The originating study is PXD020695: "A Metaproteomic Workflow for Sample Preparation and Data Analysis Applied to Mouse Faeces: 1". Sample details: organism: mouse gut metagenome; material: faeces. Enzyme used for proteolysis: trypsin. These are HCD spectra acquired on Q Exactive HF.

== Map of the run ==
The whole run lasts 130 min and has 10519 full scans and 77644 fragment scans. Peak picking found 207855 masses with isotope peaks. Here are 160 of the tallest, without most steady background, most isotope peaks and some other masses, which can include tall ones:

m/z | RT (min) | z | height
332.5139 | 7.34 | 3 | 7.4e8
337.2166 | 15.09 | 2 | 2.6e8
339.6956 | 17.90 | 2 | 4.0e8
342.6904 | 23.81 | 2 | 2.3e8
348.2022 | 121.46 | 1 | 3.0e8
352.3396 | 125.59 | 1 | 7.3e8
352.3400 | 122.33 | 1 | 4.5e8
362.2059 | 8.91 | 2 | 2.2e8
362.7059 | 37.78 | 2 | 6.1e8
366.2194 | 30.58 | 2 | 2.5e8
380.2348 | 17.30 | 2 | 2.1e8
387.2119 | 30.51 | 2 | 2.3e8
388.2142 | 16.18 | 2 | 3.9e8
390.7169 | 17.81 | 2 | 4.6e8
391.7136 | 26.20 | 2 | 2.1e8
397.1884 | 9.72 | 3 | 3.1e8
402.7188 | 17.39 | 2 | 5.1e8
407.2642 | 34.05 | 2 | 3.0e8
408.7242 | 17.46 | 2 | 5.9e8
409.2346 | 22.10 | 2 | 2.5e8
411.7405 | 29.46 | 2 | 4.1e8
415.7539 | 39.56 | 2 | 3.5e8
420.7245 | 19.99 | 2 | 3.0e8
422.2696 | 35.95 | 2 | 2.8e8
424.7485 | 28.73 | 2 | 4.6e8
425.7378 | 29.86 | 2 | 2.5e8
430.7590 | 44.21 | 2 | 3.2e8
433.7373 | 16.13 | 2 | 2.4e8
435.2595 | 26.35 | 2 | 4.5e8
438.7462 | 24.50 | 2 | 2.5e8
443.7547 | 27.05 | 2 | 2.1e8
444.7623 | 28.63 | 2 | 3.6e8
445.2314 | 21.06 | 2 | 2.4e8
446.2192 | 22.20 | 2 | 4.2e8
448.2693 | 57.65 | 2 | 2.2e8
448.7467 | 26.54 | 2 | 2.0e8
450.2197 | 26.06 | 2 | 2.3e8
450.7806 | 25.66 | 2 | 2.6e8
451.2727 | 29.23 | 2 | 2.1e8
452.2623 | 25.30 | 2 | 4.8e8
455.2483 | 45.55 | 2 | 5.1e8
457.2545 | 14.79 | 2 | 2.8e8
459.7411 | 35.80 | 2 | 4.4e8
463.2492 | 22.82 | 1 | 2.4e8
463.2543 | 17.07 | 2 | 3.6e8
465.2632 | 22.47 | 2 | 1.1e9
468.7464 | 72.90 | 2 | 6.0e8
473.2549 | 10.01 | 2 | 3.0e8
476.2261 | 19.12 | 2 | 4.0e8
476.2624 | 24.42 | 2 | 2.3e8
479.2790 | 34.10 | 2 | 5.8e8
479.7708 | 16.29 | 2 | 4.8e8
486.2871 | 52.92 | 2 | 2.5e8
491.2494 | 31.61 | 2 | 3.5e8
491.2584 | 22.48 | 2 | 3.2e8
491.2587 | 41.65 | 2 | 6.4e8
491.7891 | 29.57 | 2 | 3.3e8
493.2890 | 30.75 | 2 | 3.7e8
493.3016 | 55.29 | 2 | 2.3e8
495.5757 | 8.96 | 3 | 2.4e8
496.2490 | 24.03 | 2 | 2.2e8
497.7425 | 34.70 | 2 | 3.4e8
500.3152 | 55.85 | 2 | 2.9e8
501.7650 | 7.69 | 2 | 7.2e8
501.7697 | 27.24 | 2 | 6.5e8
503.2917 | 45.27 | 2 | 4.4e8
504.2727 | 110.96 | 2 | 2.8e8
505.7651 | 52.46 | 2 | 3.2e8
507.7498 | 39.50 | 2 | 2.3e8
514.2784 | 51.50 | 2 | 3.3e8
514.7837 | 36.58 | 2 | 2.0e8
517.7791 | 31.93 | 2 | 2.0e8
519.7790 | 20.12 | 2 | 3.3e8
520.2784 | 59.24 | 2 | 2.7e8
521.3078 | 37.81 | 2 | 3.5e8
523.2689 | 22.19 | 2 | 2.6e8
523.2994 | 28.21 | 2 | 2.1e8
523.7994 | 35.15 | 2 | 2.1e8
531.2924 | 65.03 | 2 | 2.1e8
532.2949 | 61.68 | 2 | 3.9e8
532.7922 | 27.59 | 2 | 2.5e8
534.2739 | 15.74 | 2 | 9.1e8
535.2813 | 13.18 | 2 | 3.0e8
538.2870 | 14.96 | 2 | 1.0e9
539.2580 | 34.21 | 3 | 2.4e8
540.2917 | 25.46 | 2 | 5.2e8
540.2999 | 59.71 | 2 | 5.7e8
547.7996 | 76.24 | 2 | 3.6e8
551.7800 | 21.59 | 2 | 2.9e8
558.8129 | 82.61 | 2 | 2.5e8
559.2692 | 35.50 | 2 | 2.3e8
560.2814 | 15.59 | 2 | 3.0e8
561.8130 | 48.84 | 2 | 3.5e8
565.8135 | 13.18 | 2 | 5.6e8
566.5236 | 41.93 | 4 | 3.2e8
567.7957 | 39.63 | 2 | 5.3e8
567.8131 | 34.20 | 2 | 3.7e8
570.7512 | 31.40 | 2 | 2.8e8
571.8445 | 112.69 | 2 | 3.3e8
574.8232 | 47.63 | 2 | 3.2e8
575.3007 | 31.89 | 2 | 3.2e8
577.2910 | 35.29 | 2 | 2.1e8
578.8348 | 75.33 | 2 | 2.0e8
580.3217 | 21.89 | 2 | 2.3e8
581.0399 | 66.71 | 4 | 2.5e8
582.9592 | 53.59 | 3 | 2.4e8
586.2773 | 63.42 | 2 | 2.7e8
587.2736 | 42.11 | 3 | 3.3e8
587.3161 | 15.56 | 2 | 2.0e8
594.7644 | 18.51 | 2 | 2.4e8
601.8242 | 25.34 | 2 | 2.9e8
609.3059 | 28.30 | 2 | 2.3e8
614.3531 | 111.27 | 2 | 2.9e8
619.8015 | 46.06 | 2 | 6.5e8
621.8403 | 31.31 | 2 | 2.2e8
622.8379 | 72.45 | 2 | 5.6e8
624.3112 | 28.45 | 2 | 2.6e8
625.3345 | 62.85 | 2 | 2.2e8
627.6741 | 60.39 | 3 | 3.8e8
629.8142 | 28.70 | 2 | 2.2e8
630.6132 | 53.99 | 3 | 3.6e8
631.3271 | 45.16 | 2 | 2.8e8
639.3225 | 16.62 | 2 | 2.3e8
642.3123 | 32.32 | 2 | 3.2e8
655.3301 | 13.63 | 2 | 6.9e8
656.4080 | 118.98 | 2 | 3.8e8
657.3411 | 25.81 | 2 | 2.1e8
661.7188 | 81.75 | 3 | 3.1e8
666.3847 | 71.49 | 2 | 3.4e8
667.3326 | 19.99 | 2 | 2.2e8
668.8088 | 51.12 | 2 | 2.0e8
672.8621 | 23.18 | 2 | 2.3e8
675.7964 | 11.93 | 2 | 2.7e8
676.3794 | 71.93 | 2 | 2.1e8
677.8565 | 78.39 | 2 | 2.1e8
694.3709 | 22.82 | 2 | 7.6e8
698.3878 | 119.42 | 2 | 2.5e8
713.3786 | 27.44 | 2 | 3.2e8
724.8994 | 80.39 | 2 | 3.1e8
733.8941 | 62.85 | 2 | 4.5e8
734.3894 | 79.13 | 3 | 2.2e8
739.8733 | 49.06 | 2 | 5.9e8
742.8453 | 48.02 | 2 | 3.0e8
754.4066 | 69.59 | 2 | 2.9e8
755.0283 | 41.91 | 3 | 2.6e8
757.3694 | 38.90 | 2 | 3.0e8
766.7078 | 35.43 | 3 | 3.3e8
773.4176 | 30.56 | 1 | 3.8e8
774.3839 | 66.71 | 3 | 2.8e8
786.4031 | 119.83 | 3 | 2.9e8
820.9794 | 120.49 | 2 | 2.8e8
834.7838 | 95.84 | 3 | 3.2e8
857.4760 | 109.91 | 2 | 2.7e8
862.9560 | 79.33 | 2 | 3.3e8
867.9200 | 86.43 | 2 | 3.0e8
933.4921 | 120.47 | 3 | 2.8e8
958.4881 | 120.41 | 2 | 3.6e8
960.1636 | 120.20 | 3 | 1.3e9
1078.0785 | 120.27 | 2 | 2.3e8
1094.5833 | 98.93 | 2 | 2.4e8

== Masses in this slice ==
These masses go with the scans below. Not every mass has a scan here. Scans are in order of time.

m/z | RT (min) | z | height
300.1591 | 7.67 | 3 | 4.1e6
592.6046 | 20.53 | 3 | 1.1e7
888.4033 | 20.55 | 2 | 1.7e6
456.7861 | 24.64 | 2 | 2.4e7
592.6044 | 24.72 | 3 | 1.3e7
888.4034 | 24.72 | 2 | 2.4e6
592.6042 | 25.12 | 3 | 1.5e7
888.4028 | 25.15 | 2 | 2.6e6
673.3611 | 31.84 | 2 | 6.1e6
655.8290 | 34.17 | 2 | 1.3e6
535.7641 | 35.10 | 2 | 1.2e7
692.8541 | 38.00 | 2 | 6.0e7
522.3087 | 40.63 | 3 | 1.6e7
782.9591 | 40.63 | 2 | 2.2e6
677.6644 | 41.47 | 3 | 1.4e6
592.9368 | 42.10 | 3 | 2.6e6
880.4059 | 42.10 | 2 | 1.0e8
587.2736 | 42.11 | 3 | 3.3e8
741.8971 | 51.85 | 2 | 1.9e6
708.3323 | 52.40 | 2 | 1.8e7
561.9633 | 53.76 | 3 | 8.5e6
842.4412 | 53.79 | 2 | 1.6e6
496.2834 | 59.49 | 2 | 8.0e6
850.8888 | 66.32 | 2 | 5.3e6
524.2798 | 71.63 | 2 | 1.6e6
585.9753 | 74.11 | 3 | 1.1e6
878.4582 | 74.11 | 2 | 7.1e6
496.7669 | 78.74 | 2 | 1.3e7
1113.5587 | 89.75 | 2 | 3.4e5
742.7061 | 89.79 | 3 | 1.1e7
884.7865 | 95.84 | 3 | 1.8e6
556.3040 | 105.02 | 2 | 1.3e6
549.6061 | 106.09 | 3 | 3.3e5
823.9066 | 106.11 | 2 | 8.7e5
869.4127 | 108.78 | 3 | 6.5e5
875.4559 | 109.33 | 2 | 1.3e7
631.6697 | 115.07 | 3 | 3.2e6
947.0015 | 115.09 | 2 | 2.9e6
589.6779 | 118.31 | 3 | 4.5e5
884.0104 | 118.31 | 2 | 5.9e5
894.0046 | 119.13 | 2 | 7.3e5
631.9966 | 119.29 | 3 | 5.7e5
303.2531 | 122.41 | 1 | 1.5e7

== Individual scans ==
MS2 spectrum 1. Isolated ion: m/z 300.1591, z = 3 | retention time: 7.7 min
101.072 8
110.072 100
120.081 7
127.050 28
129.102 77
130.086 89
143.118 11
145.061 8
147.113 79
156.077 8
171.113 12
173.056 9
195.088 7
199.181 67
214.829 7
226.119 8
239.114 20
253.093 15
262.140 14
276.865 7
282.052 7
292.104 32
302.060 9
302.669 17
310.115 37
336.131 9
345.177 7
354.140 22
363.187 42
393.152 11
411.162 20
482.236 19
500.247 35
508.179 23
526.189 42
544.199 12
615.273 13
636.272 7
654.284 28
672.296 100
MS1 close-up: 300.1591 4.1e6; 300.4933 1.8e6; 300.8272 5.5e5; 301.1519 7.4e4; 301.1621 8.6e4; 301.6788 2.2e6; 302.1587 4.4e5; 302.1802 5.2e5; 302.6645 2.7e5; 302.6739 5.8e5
Explained peaks: {"immonium H": 110.072, "y1-H2O+": 129.102, "y1-NH3+": 130.086, "int IG-CO": 143.118, "int GD-CO": 145.061, "y1+": 147.113, "int IG": 171.113, "int GD": 173.056, "a2+": 199.181, "int HT": 239.114, "int DH": 253.093, "y2+": 262.140, "int GDH": 310.115, "int DHT-H2O": 336.131, "y3-H2O+": 345.177, "int DHT": 354.140, "y3+": 363.187, "int GDHT": 411.162, "y4-H2O+": 482.236, "y4+": 500.247, "y5+": 615.273, "y6-H2O+": 654.284, "y6+": 672.296}
Peptide matches:
1. IIGDHTDK, probability 0.99

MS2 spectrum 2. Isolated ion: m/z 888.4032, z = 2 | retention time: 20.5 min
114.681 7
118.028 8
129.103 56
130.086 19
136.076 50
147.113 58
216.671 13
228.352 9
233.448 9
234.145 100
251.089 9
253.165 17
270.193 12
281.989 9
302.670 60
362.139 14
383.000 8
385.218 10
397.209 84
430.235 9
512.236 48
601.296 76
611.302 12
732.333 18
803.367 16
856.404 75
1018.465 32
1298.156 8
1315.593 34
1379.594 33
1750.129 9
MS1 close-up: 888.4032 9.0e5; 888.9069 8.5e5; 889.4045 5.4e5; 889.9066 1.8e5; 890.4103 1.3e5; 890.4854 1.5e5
Explained peaks: {"y1-H2O+": 129.103, "y1-NH3+": 130.086, "immonium Y": 136.076, "y1+": 147.113, "y2+": 234.145, "b2-NH3+": 253.165, "b2+": 270.193, "b3+": 385.218, "y3+": 397.209, "b5+": 601.296, "b6+": 732.333, "b7+": 803.367, "prec-CH4SO++": 856.404, "b12-CH4SO+": 1315.593, "b12+": 1379.594}
Peptide matches:
1. IRDTDMASEM(ox)VNYSK, probability 0.99

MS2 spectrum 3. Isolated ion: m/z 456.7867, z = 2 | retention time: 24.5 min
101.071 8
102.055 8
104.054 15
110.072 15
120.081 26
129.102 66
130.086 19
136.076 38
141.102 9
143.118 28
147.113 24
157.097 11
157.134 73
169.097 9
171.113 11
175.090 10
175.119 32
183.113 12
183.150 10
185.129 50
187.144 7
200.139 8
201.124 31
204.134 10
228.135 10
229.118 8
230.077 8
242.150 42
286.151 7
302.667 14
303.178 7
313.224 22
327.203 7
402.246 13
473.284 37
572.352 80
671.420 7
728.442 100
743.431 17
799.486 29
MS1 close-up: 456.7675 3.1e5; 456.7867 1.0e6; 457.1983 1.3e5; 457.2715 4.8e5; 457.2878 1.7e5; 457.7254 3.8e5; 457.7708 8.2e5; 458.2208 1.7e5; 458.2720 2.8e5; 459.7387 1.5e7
Explained peaks: {"immonium Q": 101.071, "int GV-CO": 129.102, "int VA-CO": 143.118, "int GV": 157.097, "a2+": 157.134, "int VA": 171.113, "y1+": 175.119, "b2+": 185.129, "int VQ-CO": 200.139, "int VQ": 228.135, "b3+": 242.150, "y2-NH3+": 286.151, "y2+": 303.178, "int AGVV": 327.203, "y3+": 402.246, "y4+": 473.284, "y5+": 572.352, "y6+": 671.420, "y7+": 728.442, "y8+": 799.486}
Peptide matches:
1. LAGVVAVQR, probability 0.50
2. IAGVVAVQR, probability 0.50
I/L variants: identical fragment masses.

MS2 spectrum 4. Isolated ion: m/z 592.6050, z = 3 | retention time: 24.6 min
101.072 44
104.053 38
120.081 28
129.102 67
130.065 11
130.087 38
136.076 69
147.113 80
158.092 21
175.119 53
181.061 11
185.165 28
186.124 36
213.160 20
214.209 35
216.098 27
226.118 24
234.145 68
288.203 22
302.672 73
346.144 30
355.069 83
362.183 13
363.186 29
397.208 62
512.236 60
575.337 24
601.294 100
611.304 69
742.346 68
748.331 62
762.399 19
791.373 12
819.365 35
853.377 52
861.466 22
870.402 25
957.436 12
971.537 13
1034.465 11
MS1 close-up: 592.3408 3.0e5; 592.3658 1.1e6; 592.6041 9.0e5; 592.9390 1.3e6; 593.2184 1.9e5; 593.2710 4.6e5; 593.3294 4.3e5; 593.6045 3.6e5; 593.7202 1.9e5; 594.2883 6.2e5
The same neutral mass as scan 2, in a different charge state, but 4 min later. A modification may sit on another residue here, which would move the fragments between the two sites. The peaks in common include scan 2's b5+, y1+, y2+ and y3+.
Explained peaks: {"immonium M": 104.053, "y1-H2O+": 129.102, "y1-NH3+": 130.087, "immonium Y": 136.076, "y1+": 147.113, "y2+": 234.145, "y6-H2O++": 362.183, "y3+": 397.208, "b5+": 601.294, "b6+": 748.331, "a7+": 791.373, "b7+": 819.365, "y7-NH3+": 853.377, "y7+": 870.402, "y8+": 957.436}
Peptide matches:
1. IRDTDM(ox)ASEMVNYSK, probability 0.99

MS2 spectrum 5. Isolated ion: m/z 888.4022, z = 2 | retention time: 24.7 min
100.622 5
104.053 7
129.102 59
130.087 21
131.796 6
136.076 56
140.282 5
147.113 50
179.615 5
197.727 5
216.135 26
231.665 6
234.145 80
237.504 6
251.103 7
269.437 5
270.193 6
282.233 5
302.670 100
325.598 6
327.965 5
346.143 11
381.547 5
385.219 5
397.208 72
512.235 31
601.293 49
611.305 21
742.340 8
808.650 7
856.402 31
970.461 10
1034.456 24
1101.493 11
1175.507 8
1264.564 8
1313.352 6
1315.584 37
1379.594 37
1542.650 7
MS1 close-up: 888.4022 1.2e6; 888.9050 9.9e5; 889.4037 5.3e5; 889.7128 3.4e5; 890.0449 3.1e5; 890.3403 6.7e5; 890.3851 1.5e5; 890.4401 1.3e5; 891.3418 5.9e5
The same precursor as scan 2, but 4 min later. Shared peaks include that scan's b2+, b3+, b5+, b12+, y1+, y2+ and y3+.
Explained peaks: {"immonium M": 104.053, "y1-H2O+": 129.102, "y1-NH3+": 130.087, "immonium Y": 136.076, "y1+": 147.113, "y2-H2O+": 216.135, "y2+": 234.145, "int YS": 251.103, "b2+": 270.193, "b3+": 385.219, "y3+": 397.208, "b5+": 601.293, "prec-CH4SO++": 856.402, "y10+": 1175.507, "b12+": 1379.594, "b13+": 1542.650}
Peptide matches:
1. IRDTDMASEM(ox)VNYSK, probability 0.55
2. IRDTDM(ox)ASEMVNYSK, probability 0.30
Positional isomers that this scan does not fully resolve.

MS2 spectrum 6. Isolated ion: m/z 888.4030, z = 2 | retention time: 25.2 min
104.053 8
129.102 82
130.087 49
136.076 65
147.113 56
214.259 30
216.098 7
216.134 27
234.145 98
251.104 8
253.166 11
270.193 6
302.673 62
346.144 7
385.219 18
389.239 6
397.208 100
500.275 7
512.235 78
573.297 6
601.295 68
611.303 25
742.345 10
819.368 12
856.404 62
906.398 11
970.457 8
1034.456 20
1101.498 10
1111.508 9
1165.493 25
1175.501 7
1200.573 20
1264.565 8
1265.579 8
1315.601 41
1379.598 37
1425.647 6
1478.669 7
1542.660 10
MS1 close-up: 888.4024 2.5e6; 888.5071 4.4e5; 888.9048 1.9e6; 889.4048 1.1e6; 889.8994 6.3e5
The same precursor as scan 2, but 5 min later. A modification may sit on another residue here, which would move the fragments between the two sites. Recurring here: that scan's b2+, b3+, b5+, b12+, y1+, y2+ and y3+.
Explained peaks: {"immonium M": 104.053, "y1-H2O+": 129.102, "y1-NH3+": 130.087, "immonium Y": 136.076, "y1+": 147.113, "y2-H2O+": 216.134, "y2+": 234.145, "int YS": 251.104, "b2-NH3+": 253.166, "b2+": 270.193, "b3+": 385.219, "y3+": 397.208, "a5+": 573.297, "b5+": 601.295, "b7+": 819.368, "prec-CH4SO++": 856.404, "b8+": 906.398, "y10-CH4SO+": 1111.508, "y10+": 1175.501, "b12-CH4SO+": 1315.601, "b12+": 1379.598, "b13+": 1542.660}
Peptide matches:
1. IRDTDM(ox)ASEMVNYSK, probability 0.98

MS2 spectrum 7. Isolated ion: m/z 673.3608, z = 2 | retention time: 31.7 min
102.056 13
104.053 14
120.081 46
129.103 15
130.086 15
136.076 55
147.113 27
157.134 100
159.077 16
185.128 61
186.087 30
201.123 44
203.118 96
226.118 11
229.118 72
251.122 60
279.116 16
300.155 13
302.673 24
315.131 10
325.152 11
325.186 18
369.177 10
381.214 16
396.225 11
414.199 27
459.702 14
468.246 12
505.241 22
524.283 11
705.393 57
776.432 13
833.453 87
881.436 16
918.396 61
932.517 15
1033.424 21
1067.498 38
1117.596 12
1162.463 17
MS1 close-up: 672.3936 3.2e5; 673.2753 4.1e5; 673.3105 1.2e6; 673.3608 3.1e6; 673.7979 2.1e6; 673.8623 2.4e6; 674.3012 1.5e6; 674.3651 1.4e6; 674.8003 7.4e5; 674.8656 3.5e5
Explained peaks: {"immonium E": 102.056, "y1-H2O+": 129.103, "y1-NH3+": 130.086, "immonium Y": 136.076, "y1+": 147.113, "a2+": 201.123, "int GAP": 226.118, "b2+": 229.118, "b3+": 300.155, "int EAN": 315.131, "int PQV": 325.186, "y3+": 381.214, "int APQV": 396.225, "b4+": 414.199, "y6+": 705.393, "y7+": 776.432, "y8+": 833.453, "y9+": 932.517, "y11+": 1117.596}
Peptide matches:
1. VEANVGAPQVAYK, probability 0.99

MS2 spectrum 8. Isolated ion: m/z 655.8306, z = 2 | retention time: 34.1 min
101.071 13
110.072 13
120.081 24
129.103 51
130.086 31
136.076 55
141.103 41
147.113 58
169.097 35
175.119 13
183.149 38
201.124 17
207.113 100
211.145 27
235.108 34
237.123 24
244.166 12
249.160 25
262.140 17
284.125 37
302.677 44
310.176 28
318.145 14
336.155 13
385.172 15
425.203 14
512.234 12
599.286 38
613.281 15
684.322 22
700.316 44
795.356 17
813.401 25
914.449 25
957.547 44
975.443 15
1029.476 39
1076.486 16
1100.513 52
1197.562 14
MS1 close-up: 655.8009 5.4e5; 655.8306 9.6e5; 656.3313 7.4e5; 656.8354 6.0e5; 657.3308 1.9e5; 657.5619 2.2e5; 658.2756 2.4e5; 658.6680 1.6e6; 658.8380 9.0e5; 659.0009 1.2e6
Explained peaks: {"y1-H2O+": 129.103, "y1-NH3+": 130.086, "immonium Y": 136.076, "int PA-CO": 141.103, "y1+": 147.113, "int PA": 169.097, "a2+": 183.149, "int IS": 201.124, "b2+": 211.145, "y2+": 262.140, "int PAD": 284.125, "int PADT": 385.172, "y3+": 425.203, "y4+": 512.234, "y11++": 599.286, "y5+": 613.281, "y6+": 700.316, "y7+": 813.401, "y8+": 914.449, "y9+": 1029.476, "y10+": 1100.513, "y11+": 1197.562}
Peptide matches:
1. LPADTISTSYDK, probability 0.99

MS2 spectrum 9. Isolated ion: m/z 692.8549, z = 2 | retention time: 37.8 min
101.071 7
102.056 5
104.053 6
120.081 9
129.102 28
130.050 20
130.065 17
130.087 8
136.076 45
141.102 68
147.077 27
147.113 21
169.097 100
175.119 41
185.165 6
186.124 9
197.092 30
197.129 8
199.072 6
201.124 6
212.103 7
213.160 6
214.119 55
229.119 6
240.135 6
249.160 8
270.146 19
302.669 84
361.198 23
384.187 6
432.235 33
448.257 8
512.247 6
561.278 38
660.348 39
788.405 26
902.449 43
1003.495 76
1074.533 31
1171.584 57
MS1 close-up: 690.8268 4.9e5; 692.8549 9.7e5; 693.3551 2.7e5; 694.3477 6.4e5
Explained peaks: {"immonium Q": 101.071, "immonium E": 102.056, "int PA-CO": 141.102, "int PA": 169.097, "y1+": 175.119, "a2+": 186.124, "b2-NH3+": 197.092, "int VE-CO": 201.124, "int NP": 212.103, "b2+": 214.119, "int VE": 229.119, "int PAT": 270.146, "y2+": 361.198, "int NPAT": 384.187, "y3+": 432.235, "int PATNQ": 512.247, "y4+": 561.278, "y5+": 660.348, "y6+": 788.405, "y7+": 902.449, "y8+": 1003.495, "y9+": 1074.533, "y10+": 1171.584}
Peptide matches:
1. VNPATNQVEAWR, probability 0.99

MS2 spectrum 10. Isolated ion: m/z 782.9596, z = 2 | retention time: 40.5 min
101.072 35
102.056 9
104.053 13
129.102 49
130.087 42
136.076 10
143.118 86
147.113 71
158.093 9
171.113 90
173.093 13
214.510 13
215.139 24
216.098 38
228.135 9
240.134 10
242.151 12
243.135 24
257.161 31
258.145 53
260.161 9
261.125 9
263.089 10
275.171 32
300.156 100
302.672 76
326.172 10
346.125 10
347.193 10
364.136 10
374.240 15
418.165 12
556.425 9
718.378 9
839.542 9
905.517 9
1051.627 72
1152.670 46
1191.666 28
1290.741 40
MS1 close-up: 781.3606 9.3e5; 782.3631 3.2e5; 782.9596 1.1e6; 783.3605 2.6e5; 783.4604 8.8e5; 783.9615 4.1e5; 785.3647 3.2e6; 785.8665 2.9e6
Explained peaks: {"immonium Q": 101.072, "immonium E": 102.056, "y1-H2O+": 129.102, "y1-NH3+": 130.087, "a2+": 143.118, "y1+": 147.113, "b2+": 171.113, "int IT": 215.139, "int VQ": 228.135, "int EI": 243.135, "y2-H2O+": 257.161, "y2-NH3+": 258.145, "y2+": 275.171, "b3+": 300.156, "y3+": 374.240, "y7+": 839.542, "y9+": 1051.627, "y10+": 1152.670, "b11+": 1191.666, "b12+": 1290.741}
Peptide matches:
1. AVEITPDRPIVVQK, probability 0.99

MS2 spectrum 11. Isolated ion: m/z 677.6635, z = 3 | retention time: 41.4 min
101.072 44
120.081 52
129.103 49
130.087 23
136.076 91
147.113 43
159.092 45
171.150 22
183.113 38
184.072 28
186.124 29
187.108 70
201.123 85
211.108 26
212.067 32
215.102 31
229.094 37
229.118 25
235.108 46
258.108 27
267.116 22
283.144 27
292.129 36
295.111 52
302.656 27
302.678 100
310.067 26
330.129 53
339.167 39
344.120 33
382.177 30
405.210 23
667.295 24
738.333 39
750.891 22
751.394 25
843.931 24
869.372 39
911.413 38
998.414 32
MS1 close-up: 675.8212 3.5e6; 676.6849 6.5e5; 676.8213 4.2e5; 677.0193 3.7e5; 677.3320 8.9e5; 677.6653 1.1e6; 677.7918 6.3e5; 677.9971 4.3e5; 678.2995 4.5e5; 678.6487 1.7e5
Explained peaks: {"immonium Q": 101.072, "y1-H2O+": 129.103, "y1-NH3+": 130.087, "y1+": 147.113, "immonium W": 159.092, "y2-H2O+": 186.124, "y2-NH3+": 187.108, "b2-NH3+": 212.067, "b2+": 229.094, "b3+": 344.120, "y5+": 405.210, "y15++": 750.891, "y15++ M+1": 751.394, "y16++": 843.931}
Peptide matches:
1. NNDWEQGIRPSNTLGSGGK as its M+1 isotope, probability 0.90

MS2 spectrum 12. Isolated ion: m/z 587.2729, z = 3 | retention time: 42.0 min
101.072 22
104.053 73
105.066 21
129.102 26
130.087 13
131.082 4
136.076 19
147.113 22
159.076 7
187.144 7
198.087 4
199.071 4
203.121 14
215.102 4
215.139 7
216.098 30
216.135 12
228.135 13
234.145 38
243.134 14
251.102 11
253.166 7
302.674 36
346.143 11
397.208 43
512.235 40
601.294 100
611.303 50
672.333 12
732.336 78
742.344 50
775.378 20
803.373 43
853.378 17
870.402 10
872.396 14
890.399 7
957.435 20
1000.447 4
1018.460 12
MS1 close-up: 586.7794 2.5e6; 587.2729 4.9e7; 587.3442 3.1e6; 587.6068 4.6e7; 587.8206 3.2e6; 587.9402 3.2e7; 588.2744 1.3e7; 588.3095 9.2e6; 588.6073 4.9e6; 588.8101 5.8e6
Against scan 6, this peptide measures about 15.99 Da lighter. The peaks in common include scan 6's b5+, y1+, y2+ and y3+. Shifted by that mass: scan 6's b7+ to 803.373, b8+ to 890.399.
Explained peaks: {"immonium M": 104.053, "y1-H2O+": 129.102, "y1-NH3+": 130.087, "int AS-CO": 131.082, "immonium Y": 136.076, "y1+": 147.113, "int AS": 159.076, "y2-H2O+": 216.135, "y2+": 234.145, "int YS": 251.102, "b2-NH3+": 253.166, "y3+": 397.208, "b5+": 601.294, "b6+": 732.336, "a7+": 775.378, "b7+": 803.373, "y7-NH3+": 853.378, "y7+": 870.402, "b8-H2O+": 872.396, "b8+": 890.399, "y8+": 957.435}
Peptide matches:
1. IRDTDMASEMVNYSK, probability 0.99

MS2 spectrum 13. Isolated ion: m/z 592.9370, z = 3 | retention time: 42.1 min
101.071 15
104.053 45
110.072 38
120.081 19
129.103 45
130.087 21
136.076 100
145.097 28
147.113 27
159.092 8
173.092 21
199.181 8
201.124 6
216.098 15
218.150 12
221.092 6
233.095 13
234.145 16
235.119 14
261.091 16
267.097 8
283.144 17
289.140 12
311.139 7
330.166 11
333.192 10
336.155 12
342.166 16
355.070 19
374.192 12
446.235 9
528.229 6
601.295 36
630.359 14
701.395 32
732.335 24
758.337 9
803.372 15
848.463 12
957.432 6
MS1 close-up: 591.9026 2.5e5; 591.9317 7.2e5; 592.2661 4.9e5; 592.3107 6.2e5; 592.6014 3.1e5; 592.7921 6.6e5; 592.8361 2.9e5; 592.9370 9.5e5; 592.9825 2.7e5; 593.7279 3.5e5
Explained peaks: {"immonium M": 104.053, "y1-H2O+": 129.103, "y1-NH3+": 130.087, "immonium Y": 136.076, "y1+": 147.113, "y2+": 234.145, "b5+": 601.295, "b6+": 732.335, "b7+": 803.372}
Peptide matches:
1. IRDTDMASEM(ox)VNYSK as its M+1 isotope, probability 0.45
2. IRDTDMASEM(ox)VN(deam)YSK, probability 0.35
Deamidation and a 13C precursor both add about 1 Da.

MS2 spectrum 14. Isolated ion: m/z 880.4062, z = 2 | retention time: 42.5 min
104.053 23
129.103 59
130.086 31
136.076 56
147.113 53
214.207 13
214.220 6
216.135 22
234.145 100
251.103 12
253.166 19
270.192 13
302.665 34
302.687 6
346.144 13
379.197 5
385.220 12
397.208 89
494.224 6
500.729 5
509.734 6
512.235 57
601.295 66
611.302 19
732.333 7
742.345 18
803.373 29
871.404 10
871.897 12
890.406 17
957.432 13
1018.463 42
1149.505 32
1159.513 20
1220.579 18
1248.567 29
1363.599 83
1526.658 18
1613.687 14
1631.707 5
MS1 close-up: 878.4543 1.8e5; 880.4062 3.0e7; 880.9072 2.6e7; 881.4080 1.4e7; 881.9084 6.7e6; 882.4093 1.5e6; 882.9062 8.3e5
The same neutral mass as scan 12, at another charge and at about the same time. Shared peaks include scan 12's b5+, b6+, b7+, b8+, y1+, y2+, y3+ and y8+.
Explained peaks: {"immonium M": 104.053, "y1-H2O+": 129.103, "y1-NH3+": 130.086, "immonium Y": 136.076, "y1+": 147.113, "y2-H2O+": 216.135, "y2+": 234.145, "int YS": 251.103, "b2-NH3+": 253.166, "b2+": 270.192, "y3-H2O+": 379.197, "b3+": 385.220, "y3+": 397.208, "y4-NH3+": 494.224, "b5+": 601.295, "b6+": 732.333, "b7+": 803.373, "prec-H2O++": 871.404, "prec-NH3++": 871.897, "b8+": 890.406, "y8+": 957.432, "y10+": 1159.513, "b12+": 1363.599, "b13+": 1526.658, "b14+": 1613.687}
Peptide matches:
1. IRDTDMASEMVNYSK, probability 0.99

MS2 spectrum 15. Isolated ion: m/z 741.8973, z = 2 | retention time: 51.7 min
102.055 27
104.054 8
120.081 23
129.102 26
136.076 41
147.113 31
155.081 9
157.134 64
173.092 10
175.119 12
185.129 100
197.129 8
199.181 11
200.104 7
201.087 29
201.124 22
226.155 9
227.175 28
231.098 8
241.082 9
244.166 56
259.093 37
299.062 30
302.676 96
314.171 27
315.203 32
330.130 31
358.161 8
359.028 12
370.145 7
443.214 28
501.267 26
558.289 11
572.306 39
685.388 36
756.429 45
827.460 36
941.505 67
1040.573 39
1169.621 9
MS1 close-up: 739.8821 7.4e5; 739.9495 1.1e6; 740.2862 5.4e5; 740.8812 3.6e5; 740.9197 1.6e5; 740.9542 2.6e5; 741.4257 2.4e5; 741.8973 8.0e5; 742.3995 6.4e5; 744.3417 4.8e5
Explained peaks: {"immonium E": 102.055, "y1-H2O+": 129.102, "y1+": 147.113, "a2+": 157.134, "int AE-CO": 173.092, "b2+": 185.129, "int AE": 201.087, "y2-H2O+": 226.155, "int EE-CO": 231.098, "int EE-H2O": 241.082, "y2+": 244.166, "int EE": 259.093, "b3+": 314.171, "y3+": 315.203, "int AEE": 330.130, "int EEV": 358.161, "b4+": 443.214, "y5+": 501.267, "y6+": 572.306, "y7+": 685.388, "y8+": 756.429, "y9+": 827.460, "y10+": 941.505, "y11+": 1040.573, "y12+": 1169.621}
Peptide matches:
1. LAEEVNAALAGEAPK, probability 0.99

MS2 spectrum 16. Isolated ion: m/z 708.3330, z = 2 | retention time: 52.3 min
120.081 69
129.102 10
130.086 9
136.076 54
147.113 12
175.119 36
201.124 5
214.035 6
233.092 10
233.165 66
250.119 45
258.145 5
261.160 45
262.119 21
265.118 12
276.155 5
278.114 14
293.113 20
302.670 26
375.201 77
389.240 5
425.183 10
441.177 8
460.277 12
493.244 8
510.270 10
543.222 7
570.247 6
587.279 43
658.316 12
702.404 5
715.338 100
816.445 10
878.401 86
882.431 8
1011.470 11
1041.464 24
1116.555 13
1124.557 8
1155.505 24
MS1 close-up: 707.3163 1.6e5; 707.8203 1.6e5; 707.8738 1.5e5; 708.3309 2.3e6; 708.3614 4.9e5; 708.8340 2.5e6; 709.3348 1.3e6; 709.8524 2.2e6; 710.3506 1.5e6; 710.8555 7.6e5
Explained peaks: nothing assigned
Peptide matches: unassigned

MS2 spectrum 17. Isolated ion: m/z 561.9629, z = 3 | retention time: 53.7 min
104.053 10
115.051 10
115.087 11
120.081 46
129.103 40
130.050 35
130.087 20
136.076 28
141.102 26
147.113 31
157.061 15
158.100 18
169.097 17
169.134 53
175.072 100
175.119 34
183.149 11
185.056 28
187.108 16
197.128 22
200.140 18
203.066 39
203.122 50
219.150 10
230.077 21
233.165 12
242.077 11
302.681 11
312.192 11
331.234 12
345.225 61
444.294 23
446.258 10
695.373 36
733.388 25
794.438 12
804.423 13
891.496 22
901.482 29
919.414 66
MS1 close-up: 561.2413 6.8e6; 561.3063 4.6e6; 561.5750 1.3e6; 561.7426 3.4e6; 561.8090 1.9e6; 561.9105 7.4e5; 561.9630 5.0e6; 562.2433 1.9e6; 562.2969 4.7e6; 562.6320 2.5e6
Explained peaks: {"y1-H2O+": 129.103, "y1-NH3+": 130.087, "y1+": 147.113, "b2+": 230.077, "y3+": 331.234, "y4+": 446.258, "y6+": 733.388, "y7+": 804.423, "y8+": 901.482}
Peptide matches:
1. NDNKPITPATWDALK, probability 0.99

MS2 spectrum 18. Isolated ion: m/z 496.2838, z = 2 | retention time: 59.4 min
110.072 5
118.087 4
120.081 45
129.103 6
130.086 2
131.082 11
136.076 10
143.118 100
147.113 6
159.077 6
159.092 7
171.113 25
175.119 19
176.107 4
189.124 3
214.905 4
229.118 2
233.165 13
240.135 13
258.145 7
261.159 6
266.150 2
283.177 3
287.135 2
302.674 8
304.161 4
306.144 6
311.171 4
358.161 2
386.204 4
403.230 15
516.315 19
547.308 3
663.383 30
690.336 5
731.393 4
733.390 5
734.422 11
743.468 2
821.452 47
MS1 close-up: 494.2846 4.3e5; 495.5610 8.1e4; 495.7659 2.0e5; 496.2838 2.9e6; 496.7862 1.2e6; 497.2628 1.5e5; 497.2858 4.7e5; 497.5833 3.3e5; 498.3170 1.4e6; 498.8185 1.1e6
Explained peaks: {"immonium F": 120.081, "int SA-CO": 131.082, "a2+": 143.118, "int SA": 159.077, "b2+": 171.113, "y1+": 175.119, "int VE": 229.118, "int FI-CO": 233.165, "b3-H2O+": 240.135, "b3+": 258.145, "int FI": 261.159, "y2-NH3+": 287.135, "y2+": 304.161, "int SAF": 306.144, "b4-H2O+": 311.171, "y3-NH3+": 386.204, "y3+": 403.230, "y4+": 516.315, "y5+": 663.383, "y6+": 734.422, "y7+": 821.452}
Peptide matches:
1. GISAFIVER, probability 0.99

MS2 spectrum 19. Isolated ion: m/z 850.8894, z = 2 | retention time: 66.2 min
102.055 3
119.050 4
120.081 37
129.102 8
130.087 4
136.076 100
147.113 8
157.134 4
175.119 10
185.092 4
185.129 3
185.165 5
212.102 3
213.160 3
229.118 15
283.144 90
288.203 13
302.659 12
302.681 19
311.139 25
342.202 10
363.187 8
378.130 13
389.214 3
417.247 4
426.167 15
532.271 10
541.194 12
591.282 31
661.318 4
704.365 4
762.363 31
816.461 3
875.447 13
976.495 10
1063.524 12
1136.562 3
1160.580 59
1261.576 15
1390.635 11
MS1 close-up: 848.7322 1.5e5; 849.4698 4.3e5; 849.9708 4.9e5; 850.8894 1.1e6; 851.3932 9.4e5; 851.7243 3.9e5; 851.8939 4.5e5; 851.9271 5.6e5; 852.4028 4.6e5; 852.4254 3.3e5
Explained peaks: {"immonium E": 102.055, "immonium F": 120.081, "immonium Y": 136.076, "y1+": 175.119, "int PS": 185.092, "a2+": 283.144, "y2+": 288.203, "b2+": 311.139, "int FDD": 378.130, "y3+": 417.247, "b3+": 426.167, "y4+": 532.271, "b4+": 541.194, "y5+": 661.318, "y6+": 762.363, "y7+": 875.447, "y8+": 976.495, "y9+": 1063.524, "y10+": 1160.580, "y12+": 1390.635}
Peptide matches:
1. YFDDPSTITEDEIR, probability 0.99

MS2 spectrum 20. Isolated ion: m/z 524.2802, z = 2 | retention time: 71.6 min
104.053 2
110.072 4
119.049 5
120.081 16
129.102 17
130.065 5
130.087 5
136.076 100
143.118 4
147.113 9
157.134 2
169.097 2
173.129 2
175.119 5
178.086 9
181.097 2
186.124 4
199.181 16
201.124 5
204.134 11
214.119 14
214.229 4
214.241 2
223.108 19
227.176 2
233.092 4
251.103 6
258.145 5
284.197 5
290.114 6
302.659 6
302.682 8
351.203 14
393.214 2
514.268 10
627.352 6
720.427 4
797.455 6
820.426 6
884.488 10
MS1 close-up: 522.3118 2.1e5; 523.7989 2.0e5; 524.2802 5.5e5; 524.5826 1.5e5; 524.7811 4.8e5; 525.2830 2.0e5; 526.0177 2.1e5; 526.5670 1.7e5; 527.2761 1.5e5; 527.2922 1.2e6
Explained peaks: {"immonium F": 120.081, "y1-H2O+": 129.102, "y1-NH3+": 130.087, "immonium Y": 136.076, "y1+": 147.113, "y2-H2O+": 186.124, "int LL-CO": 199.181, "y2+": 204.134, "a2+": 223.108, "int LL": 227.176, "b2-H2O+": 233.092, "b2+": 251.103, "int SGL": 258.145, "int GLL": 284.197, "b3-H2O+": 290.114, "y3+": 351.203, "y4+": 514.268, "y5+": 627.352, "y7+": 797.455, "y8+": 884.488}
Peptide matches:
1. YSGLLYFGK, probability 0.99

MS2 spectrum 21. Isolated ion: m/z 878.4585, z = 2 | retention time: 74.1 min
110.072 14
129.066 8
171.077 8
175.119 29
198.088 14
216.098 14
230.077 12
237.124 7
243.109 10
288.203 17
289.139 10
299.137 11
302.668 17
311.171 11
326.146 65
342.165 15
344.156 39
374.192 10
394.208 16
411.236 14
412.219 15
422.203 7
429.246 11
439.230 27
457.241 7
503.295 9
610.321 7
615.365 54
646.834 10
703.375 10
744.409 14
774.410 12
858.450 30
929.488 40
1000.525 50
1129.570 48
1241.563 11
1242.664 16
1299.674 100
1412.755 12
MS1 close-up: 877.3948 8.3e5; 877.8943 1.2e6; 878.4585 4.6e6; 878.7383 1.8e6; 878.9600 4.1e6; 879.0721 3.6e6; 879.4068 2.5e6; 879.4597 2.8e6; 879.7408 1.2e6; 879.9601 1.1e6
Explained peaks: {"b2-H2O+": 198.088, "b2+": 216.098, "b3-H2O+": 326.146, "b3+": 344.156, "b6-NH3+": 610.321, "y9+": 1000.525, "y10+": 1129.570, "y11+": 1242.664, "y13+": 1412.755}
Peptide matches:
1. QSQAVIEDASLPLEQK, probability 0.90

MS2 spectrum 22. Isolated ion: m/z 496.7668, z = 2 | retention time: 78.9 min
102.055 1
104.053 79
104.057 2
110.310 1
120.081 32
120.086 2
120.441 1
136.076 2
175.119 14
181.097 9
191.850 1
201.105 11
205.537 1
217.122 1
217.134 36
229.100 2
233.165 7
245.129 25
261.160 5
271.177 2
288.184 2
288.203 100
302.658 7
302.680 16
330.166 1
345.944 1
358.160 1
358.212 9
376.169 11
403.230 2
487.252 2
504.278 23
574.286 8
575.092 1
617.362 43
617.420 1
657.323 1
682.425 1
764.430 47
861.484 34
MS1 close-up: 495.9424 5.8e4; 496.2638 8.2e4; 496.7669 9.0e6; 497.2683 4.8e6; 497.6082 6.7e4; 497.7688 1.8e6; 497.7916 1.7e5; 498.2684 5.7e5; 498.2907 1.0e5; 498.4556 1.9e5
Explained peaks: {"immonium M": 104.053, "immonium F": 120.081, "y1+": 175.119, "a2+": 201.105, "int PF-CO": 217.134, "b2+": 229.100, "int FL-CO": 233.165, "int PF": 245.129, "int FL": 261.160, "y2-NH3+": 271.177, "y2+": 288.203, "int LTD": 330.166, "b3-H2O+": 358.160, "int PFL": 358.212, "b3+": 376.169, "y3+": 403.230, "y4-NH3+": 487.252, "y4+": 504.278, "int PFLTD": 574.286, "y5+": 617.362, "y6+": 764.430, "y7+": 861.484}
Peptide matches:
1. MPFLTDLR, probability 0.99

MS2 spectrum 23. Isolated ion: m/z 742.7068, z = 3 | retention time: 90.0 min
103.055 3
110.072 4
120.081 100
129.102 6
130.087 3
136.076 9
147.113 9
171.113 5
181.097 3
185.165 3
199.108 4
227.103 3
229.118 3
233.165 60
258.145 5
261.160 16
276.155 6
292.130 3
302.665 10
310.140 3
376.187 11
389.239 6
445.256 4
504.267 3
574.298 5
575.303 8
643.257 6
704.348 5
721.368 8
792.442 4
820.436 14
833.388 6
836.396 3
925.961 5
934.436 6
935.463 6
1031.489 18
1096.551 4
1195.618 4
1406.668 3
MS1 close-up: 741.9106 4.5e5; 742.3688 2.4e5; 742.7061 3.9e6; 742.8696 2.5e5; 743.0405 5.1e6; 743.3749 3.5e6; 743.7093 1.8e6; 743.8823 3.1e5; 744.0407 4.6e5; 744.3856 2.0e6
Explained peaks: {"immonium H": 110.072, "immonium F": 120.081, "y1-H2O+": 129.102, "y1-NH3+": 130.087, "y1+": 147.113, "int PT-CO": 171.113, "int PT-H2O": 181.097, "int PT": 199.108, "int LD": 229.118, "a2+": 233.165, "y2-H2O+": 258.145, "b2+": 261.160, "y2+": 276.155, "int DPP": 310.140, "b3+": 376.187, "y3+": 389.239, "int PPLH": 445.256, "y4+": 504.267, "int PPLHE": 574.298, "y5+": 575.303, "int PTEEAD": 643.257, "y6+": 704.348, "int PPLHEF": 721.368, "a7+": 792.442, "b7+": 820.436, "y7+": 833.388, "y16++": 925.961, "y8+": 934.436, "y9+": 1031.489, "b9+": 1096.551, "b10+": 1195.618, "y12+": 1406.668}
Peptide matches:
1. FLDPPLHEFVPTEEADIEK, probability 0.99

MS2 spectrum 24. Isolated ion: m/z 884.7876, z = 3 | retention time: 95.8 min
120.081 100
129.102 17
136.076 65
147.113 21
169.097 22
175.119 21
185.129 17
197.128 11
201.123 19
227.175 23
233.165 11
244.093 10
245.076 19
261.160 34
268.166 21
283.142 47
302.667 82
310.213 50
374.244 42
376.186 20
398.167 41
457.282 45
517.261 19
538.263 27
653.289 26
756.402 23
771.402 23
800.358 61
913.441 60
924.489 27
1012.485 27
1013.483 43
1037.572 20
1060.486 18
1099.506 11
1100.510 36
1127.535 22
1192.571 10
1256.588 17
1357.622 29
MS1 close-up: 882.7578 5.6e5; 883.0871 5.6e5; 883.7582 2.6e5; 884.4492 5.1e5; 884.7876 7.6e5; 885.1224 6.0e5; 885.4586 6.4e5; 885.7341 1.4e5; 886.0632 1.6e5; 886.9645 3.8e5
Explained peaks: {"immonium F": 120.081, "immonium Y": 136.076, "int PA": 169.097, "y1+": 175.119, "int AL": 185.129, "int TV": 201.123, "int IF-CO": 233.165, "int ED": 245.076, "int IF": 261.160, "int IFD": 376.186, "y4+": 538.263, "y5+": 653.289, "b8+": 756.402, "y6+": 800.358, "y7+": 913.441, "b10+": 924.489, "b11+": 1037.572, "y9+": 1127.535, "y10+": 1256.588, "y11+": 1357.622}
Peptide matches:
1. ATRPGATTPALGTVTEDVIFDEYAR as its M+1 isotope, probability 0.90

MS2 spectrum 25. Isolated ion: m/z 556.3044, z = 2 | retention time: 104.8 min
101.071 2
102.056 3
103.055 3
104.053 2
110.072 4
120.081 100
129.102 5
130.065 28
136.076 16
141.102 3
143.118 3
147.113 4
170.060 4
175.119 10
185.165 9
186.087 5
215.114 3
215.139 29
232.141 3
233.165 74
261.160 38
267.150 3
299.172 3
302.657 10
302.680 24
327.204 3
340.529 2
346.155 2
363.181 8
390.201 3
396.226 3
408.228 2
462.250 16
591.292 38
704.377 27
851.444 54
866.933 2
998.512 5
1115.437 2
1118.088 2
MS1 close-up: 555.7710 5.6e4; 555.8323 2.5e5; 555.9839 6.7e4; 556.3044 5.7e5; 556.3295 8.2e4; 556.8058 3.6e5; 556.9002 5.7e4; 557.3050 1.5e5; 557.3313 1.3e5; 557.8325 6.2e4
Explained peaks: {"immonium E": 102.056, "immonium M": 104.053, "immonium F": 120.081, "y1+": 175.119, "y2-NH3+": 215.114, "y2+": 232.141, "a2+": 233.165, "b2+": 261.160, "y3-NH3+": 346.155, "y3+": 363.181, "int FIE": 390.201, "b3+": 408.228, "y4+": 462.250, "y5+": 591.292, "y6+": 704.377, "y7+": 851.444, "y8+": 998.512}
Peptide matches:
1. LFFIEVMGR, probability 0.99

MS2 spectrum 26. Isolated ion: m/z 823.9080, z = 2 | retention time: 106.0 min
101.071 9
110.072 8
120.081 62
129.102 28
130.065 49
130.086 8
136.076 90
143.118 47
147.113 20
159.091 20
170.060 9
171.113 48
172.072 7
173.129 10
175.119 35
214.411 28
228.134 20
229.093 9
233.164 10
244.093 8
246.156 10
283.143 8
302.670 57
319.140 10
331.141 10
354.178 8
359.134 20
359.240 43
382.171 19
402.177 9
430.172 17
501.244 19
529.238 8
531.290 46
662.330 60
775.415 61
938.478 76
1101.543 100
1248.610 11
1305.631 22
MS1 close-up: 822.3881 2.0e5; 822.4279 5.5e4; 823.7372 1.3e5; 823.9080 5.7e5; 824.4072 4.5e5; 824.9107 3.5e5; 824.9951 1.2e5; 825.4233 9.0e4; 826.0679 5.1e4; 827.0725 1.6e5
Explained peaks: {"immonium F": 120.081, "immonium Y": 136.076, "a2+": 143.118, "b2+": 171.113, "int GN": 172.072, "y1+": 175.119, "b3+": 228.134, "int GNG": 229.093, "y2+": 246.156, "int NGF": 319.140, "y3+": 359.240, "b5-NH3+": 382.171, "b6-NH3+": 529.238, "y5+": 531.290, "y6+": 662.330, "y7+": 775.415, "y8+": 938.478, "y9+": 1101.543, "y10+": 1248.610, "y11+": 1305.631}
Peptide matches:
1. VAGNGFYYLMGDIAR, probability 0.99

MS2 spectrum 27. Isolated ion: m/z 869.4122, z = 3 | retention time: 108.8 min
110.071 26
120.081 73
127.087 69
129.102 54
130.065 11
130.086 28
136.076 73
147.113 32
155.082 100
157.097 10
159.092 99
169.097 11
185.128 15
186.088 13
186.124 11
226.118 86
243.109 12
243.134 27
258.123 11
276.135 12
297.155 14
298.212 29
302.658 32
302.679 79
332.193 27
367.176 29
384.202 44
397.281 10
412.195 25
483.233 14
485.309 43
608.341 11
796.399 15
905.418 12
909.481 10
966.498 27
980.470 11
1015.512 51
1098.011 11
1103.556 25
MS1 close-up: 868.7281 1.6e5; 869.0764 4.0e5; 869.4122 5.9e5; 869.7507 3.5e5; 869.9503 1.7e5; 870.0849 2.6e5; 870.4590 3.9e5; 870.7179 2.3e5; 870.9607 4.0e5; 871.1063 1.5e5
Explained peaks: {"immonium H": 110.071, "immonium F": 120.081, "a2+": 127.087, "y1-H2O+": 129.102, "y1-NH3+": 130.086, "immonium Y": 136.076, "y1+": 147.113, "b2+": 155.082, "immonium W": 159.092, "int PA": 169.097, "int AN": 186.088, "b3+": 226.118, "int AW": 258.123, "y3+": 332.193, "a4+": 384.202, "b4+": 412.195, "b5+": 483.233, "y5+": 608.341, "y7+": 796.399, "b17++": 905.418, "y8+": 909.481, "y9+": 966.498, "y10+": 1103.556}
Peptide matches:
1. GPAWANSLFEDNAEHGLGMYLGQK as its M+1 isotope, probability 0.65
2. GPAWANSLFEDN(deam)AEHGLGMYLGQK, probability 0.20
3. GPAWAN(deam)SLFEDNAEHGLGMYLGQK, probability 0.05
Deamidation and a 13C precursor both add about 1 Da.

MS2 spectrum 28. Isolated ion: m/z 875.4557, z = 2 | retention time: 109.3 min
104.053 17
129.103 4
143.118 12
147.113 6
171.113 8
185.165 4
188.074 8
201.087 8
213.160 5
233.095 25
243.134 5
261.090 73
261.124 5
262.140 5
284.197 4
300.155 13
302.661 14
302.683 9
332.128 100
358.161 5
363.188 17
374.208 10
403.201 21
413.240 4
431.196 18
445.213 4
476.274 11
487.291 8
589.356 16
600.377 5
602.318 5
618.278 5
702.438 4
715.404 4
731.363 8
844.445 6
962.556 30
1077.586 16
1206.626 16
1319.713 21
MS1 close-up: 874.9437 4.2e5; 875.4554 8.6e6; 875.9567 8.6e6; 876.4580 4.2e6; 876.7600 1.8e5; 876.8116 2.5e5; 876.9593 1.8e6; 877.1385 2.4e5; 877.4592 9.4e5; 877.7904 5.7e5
Explained peaks: {"immonium M": 104.053, "int EVA": 300.155, "b3+": 332.128, "int LED": 358.161, "a4+": 403.201, "b4+": 431.196, "y4+": 487.291, "y5+": 602.318, "y6+": 731.363, "y7+": 844.445, "y12+": 1319.713}
Peptide matches:
1. AMEVAVAYALEDAQLR, probability 0.50

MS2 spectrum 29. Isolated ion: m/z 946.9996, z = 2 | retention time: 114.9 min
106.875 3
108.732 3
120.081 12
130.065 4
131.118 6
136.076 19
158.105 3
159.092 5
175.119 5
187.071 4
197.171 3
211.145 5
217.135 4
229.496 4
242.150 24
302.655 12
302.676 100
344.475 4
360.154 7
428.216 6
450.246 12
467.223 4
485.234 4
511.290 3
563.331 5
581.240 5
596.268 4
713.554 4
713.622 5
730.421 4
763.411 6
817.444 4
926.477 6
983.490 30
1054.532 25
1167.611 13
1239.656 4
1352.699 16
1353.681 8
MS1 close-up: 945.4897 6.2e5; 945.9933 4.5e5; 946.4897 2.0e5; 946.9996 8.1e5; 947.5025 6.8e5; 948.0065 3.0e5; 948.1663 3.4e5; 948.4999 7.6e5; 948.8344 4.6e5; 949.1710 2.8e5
Explained peaks: {"immonium F": 120.081, "immonium Y": 136.076, "y1+": 175.119, "int EG": 187.071, "b2+": 242.150, "b4+": 428.216, "y3+": 450.246, "y4+": 563.331, "y6+": 763.411, "y7+": 926.477, "y8+": 983.490, "y9+": 1054.532, "y10+": 1167.611, "y12+": 1352.699}
Peptide matches:
1. IQEGINALAGYAEIFQR, probability 0.99

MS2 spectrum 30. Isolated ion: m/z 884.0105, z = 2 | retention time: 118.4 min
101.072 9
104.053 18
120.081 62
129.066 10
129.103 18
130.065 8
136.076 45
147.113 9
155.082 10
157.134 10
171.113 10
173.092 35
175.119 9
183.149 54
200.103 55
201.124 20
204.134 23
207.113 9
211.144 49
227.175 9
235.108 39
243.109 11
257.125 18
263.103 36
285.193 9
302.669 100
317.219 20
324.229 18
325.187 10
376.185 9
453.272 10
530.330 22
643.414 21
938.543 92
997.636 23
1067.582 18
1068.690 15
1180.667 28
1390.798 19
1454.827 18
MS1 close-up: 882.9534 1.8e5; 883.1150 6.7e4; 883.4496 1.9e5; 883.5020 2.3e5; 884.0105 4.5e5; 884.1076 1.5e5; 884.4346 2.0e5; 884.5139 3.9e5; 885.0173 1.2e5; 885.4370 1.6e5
Explained peaks: {"a2+": 101.072, "b2+": 129.066, "y1-H2O+": 129.103, "y1+": 147.113, "b3+": 200.103, "y2+": 204.134, "y3+": 317.219, "y6+": 530.330, "y7+": 643.414, "y11+": 997.636, "y18+": 1454.827}
Peptide matches:
1. GAAIGGGSGAALGAILGGVIGK, probability 0.90

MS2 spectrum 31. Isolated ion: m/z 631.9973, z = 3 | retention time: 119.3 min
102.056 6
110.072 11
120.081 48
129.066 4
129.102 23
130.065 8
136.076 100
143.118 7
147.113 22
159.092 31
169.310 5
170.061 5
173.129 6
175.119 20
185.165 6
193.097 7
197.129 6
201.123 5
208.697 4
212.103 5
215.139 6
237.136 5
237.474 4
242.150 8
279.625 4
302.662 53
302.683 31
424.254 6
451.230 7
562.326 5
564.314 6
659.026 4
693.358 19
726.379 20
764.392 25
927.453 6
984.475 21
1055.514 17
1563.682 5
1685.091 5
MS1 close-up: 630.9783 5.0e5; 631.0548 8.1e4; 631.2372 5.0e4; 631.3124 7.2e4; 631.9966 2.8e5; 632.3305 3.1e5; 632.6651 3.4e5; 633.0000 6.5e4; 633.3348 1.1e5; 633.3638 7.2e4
Compared with scan 29, the neutral mass is about 0.99 Da heavier. Shared peaks include scan 29's b2+ and y1+. Moved by the same mass: that scan's y3+ to 451.230, y4+ to 564.314, y6+ to 764.392, y7+ to 927.453, y8+ to 984.475.
Explained peaks: {"immonium E": 102.056, "immonium F": 120.081, "int AG": 129.066, "immonium Y": 136.076, "y1+": 175.119, "b2+": 242.150, "y3+": 451.230, "y4+": 564.314, "y5+": 693.358, "b7+": 726.379, "y6+": 764.392, "y7+": 927.453, "y8+": 984.475, "y9+": 1055.514}
Peptide matches:
1. IQEGINALAGYAEIFQ(deam)R, probability 0.98

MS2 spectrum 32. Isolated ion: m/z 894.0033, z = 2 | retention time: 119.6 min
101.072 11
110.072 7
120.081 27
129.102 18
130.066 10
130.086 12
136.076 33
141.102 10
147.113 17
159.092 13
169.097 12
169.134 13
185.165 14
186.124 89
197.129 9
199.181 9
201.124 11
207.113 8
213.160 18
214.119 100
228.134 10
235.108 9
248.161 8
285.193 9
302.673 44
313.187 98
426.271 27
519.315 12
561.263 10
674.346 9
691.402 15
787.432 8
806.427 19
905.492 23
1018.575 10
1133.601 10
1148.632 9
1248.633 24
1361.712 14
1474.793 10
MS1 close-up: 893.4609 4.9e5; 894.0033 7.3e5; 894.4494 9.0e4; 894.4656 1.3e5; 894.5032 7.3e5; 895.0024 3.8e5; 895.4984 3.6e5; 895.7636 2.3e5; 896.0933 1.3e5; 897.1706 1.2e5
Explained peaks: {"y1-H2O+": 129.102, "y1-NH3+": 130.086, "y1+": 147.113, "int VL-CO": 185.165, "a2+": 186.124, "int VL": 213.160, "b2+": 214.119, "y2+": 248.161, "a3+": 285.193, "b3+": 313.187, "b4+": 426.271, "y5+": 519.315, "y7+": 691.402, "y15++": 787.432, "y8+": 806.427, "y9+": 905.492, "y10+": 1018.575, "y11+": 1133.601, "y12+": 1248.633, "y13+": 1361.712, "y14+": 1474.793}
Peptide matches:
1. NVVLIDDIVDTAGTITK, probability 0.90

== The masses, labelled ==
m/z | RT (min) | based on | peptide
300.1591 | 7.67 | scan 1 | IIGDHTDK
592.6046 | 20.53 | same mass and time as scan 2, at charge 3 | IRDTDMASEM(ox)VNYSK
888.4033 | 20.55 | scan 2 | IRDTDMASEM(ox)VNYSK
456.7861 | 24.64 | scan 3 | LAGVVAVQR (I or L uncertain)
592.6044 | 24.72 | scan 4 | IRDTDM(ox)ASEMVNYSK
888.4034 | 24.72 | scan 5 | IRDTDMASEM(ox)VNYSK (site uncertain)
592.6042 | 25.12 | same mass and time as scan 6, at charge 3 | IRDTDM(ox)ASEMVNYSK
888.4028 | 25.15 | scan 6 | IRDTDM(ox)ASEMVNYSK
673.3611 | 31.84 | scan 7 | VEANVGAPQVAYK
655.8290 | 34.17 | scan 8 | LPADTISTSYDK
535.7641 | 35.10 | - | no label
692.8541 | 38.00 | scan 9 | VNPATNQVEAWR
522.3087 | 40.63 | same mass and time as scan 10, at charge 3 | AVEITPDRPIVVQK
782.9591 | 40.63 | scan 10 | AVEITPDRPIVVQK
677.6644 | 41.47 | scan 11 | NNDWEQGIRPSNTLGSGGK as its M+1 isotope
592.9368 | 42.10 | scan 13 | IRDTDMASEM(ox)VNYSK as its M+1 isotope (only a guess)
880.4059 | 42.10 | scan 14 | IRDTDMASEMVNYSK
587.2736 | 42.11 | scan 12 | IRDTDMASEMVNYSK
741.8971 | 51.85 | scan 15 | LAEEVNAALAGEAPK
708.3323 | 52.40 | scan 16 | no label
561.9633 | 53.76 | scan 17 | NDNKPITPATWDALK
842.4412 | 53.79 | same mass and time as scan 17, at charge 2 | NDNKPITPATWDALK
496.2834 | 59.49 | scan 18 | GISAFIVER
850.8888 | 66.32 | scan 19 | YFDDPSTITEDEIR
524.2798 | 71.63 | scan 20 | YSGLLYFGK
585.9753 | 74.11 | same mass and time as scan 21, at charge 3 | QSQAVIEDASLPLEQK
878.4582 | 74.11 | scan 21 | QSQAVIEDASLPLEQK
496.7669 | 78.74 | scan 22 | MPFLTDLR
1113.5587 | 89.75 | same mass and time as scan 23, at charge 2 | FLDPPLHEFVPTEEADIEK
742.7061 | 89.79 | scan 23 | FLDPPLHEFVPTEEADIEK
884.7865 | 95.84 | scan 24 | ATRPGATTPALGTVTEDVIFDEYAR as its M+1 isotope
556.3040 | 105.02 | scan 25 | LFFIEVMGR
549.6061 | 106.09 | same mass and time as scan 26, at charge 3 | VAGNGFYYLMGDIAR
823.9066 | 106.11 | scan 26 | VAGNGFYYLMGDIAR
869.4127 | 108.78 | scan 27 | GPAWANSLFEDNAEHGLGMYLGQK as its M+1 isotope (uncertain)
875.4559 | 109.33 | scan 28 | AMEVAVAYALEDAQLR (uncertain)
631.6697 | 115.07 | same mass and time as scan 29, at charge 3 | IQEGINALAGYAEIFQR
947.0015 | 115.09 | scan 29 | IQEGINALAGYAEIFQR
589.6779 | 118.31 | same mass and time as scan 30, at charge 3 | GAAIGGGSGAALGAILGGVIGK
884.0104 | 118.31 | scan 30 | GAAIGGGSGAALGAILGGVIGK
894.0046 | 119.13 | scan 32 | NVVLIDDIVDTAGTITK
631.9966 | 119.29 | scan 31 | IQEGINALAGYAEIFQ(deam)R
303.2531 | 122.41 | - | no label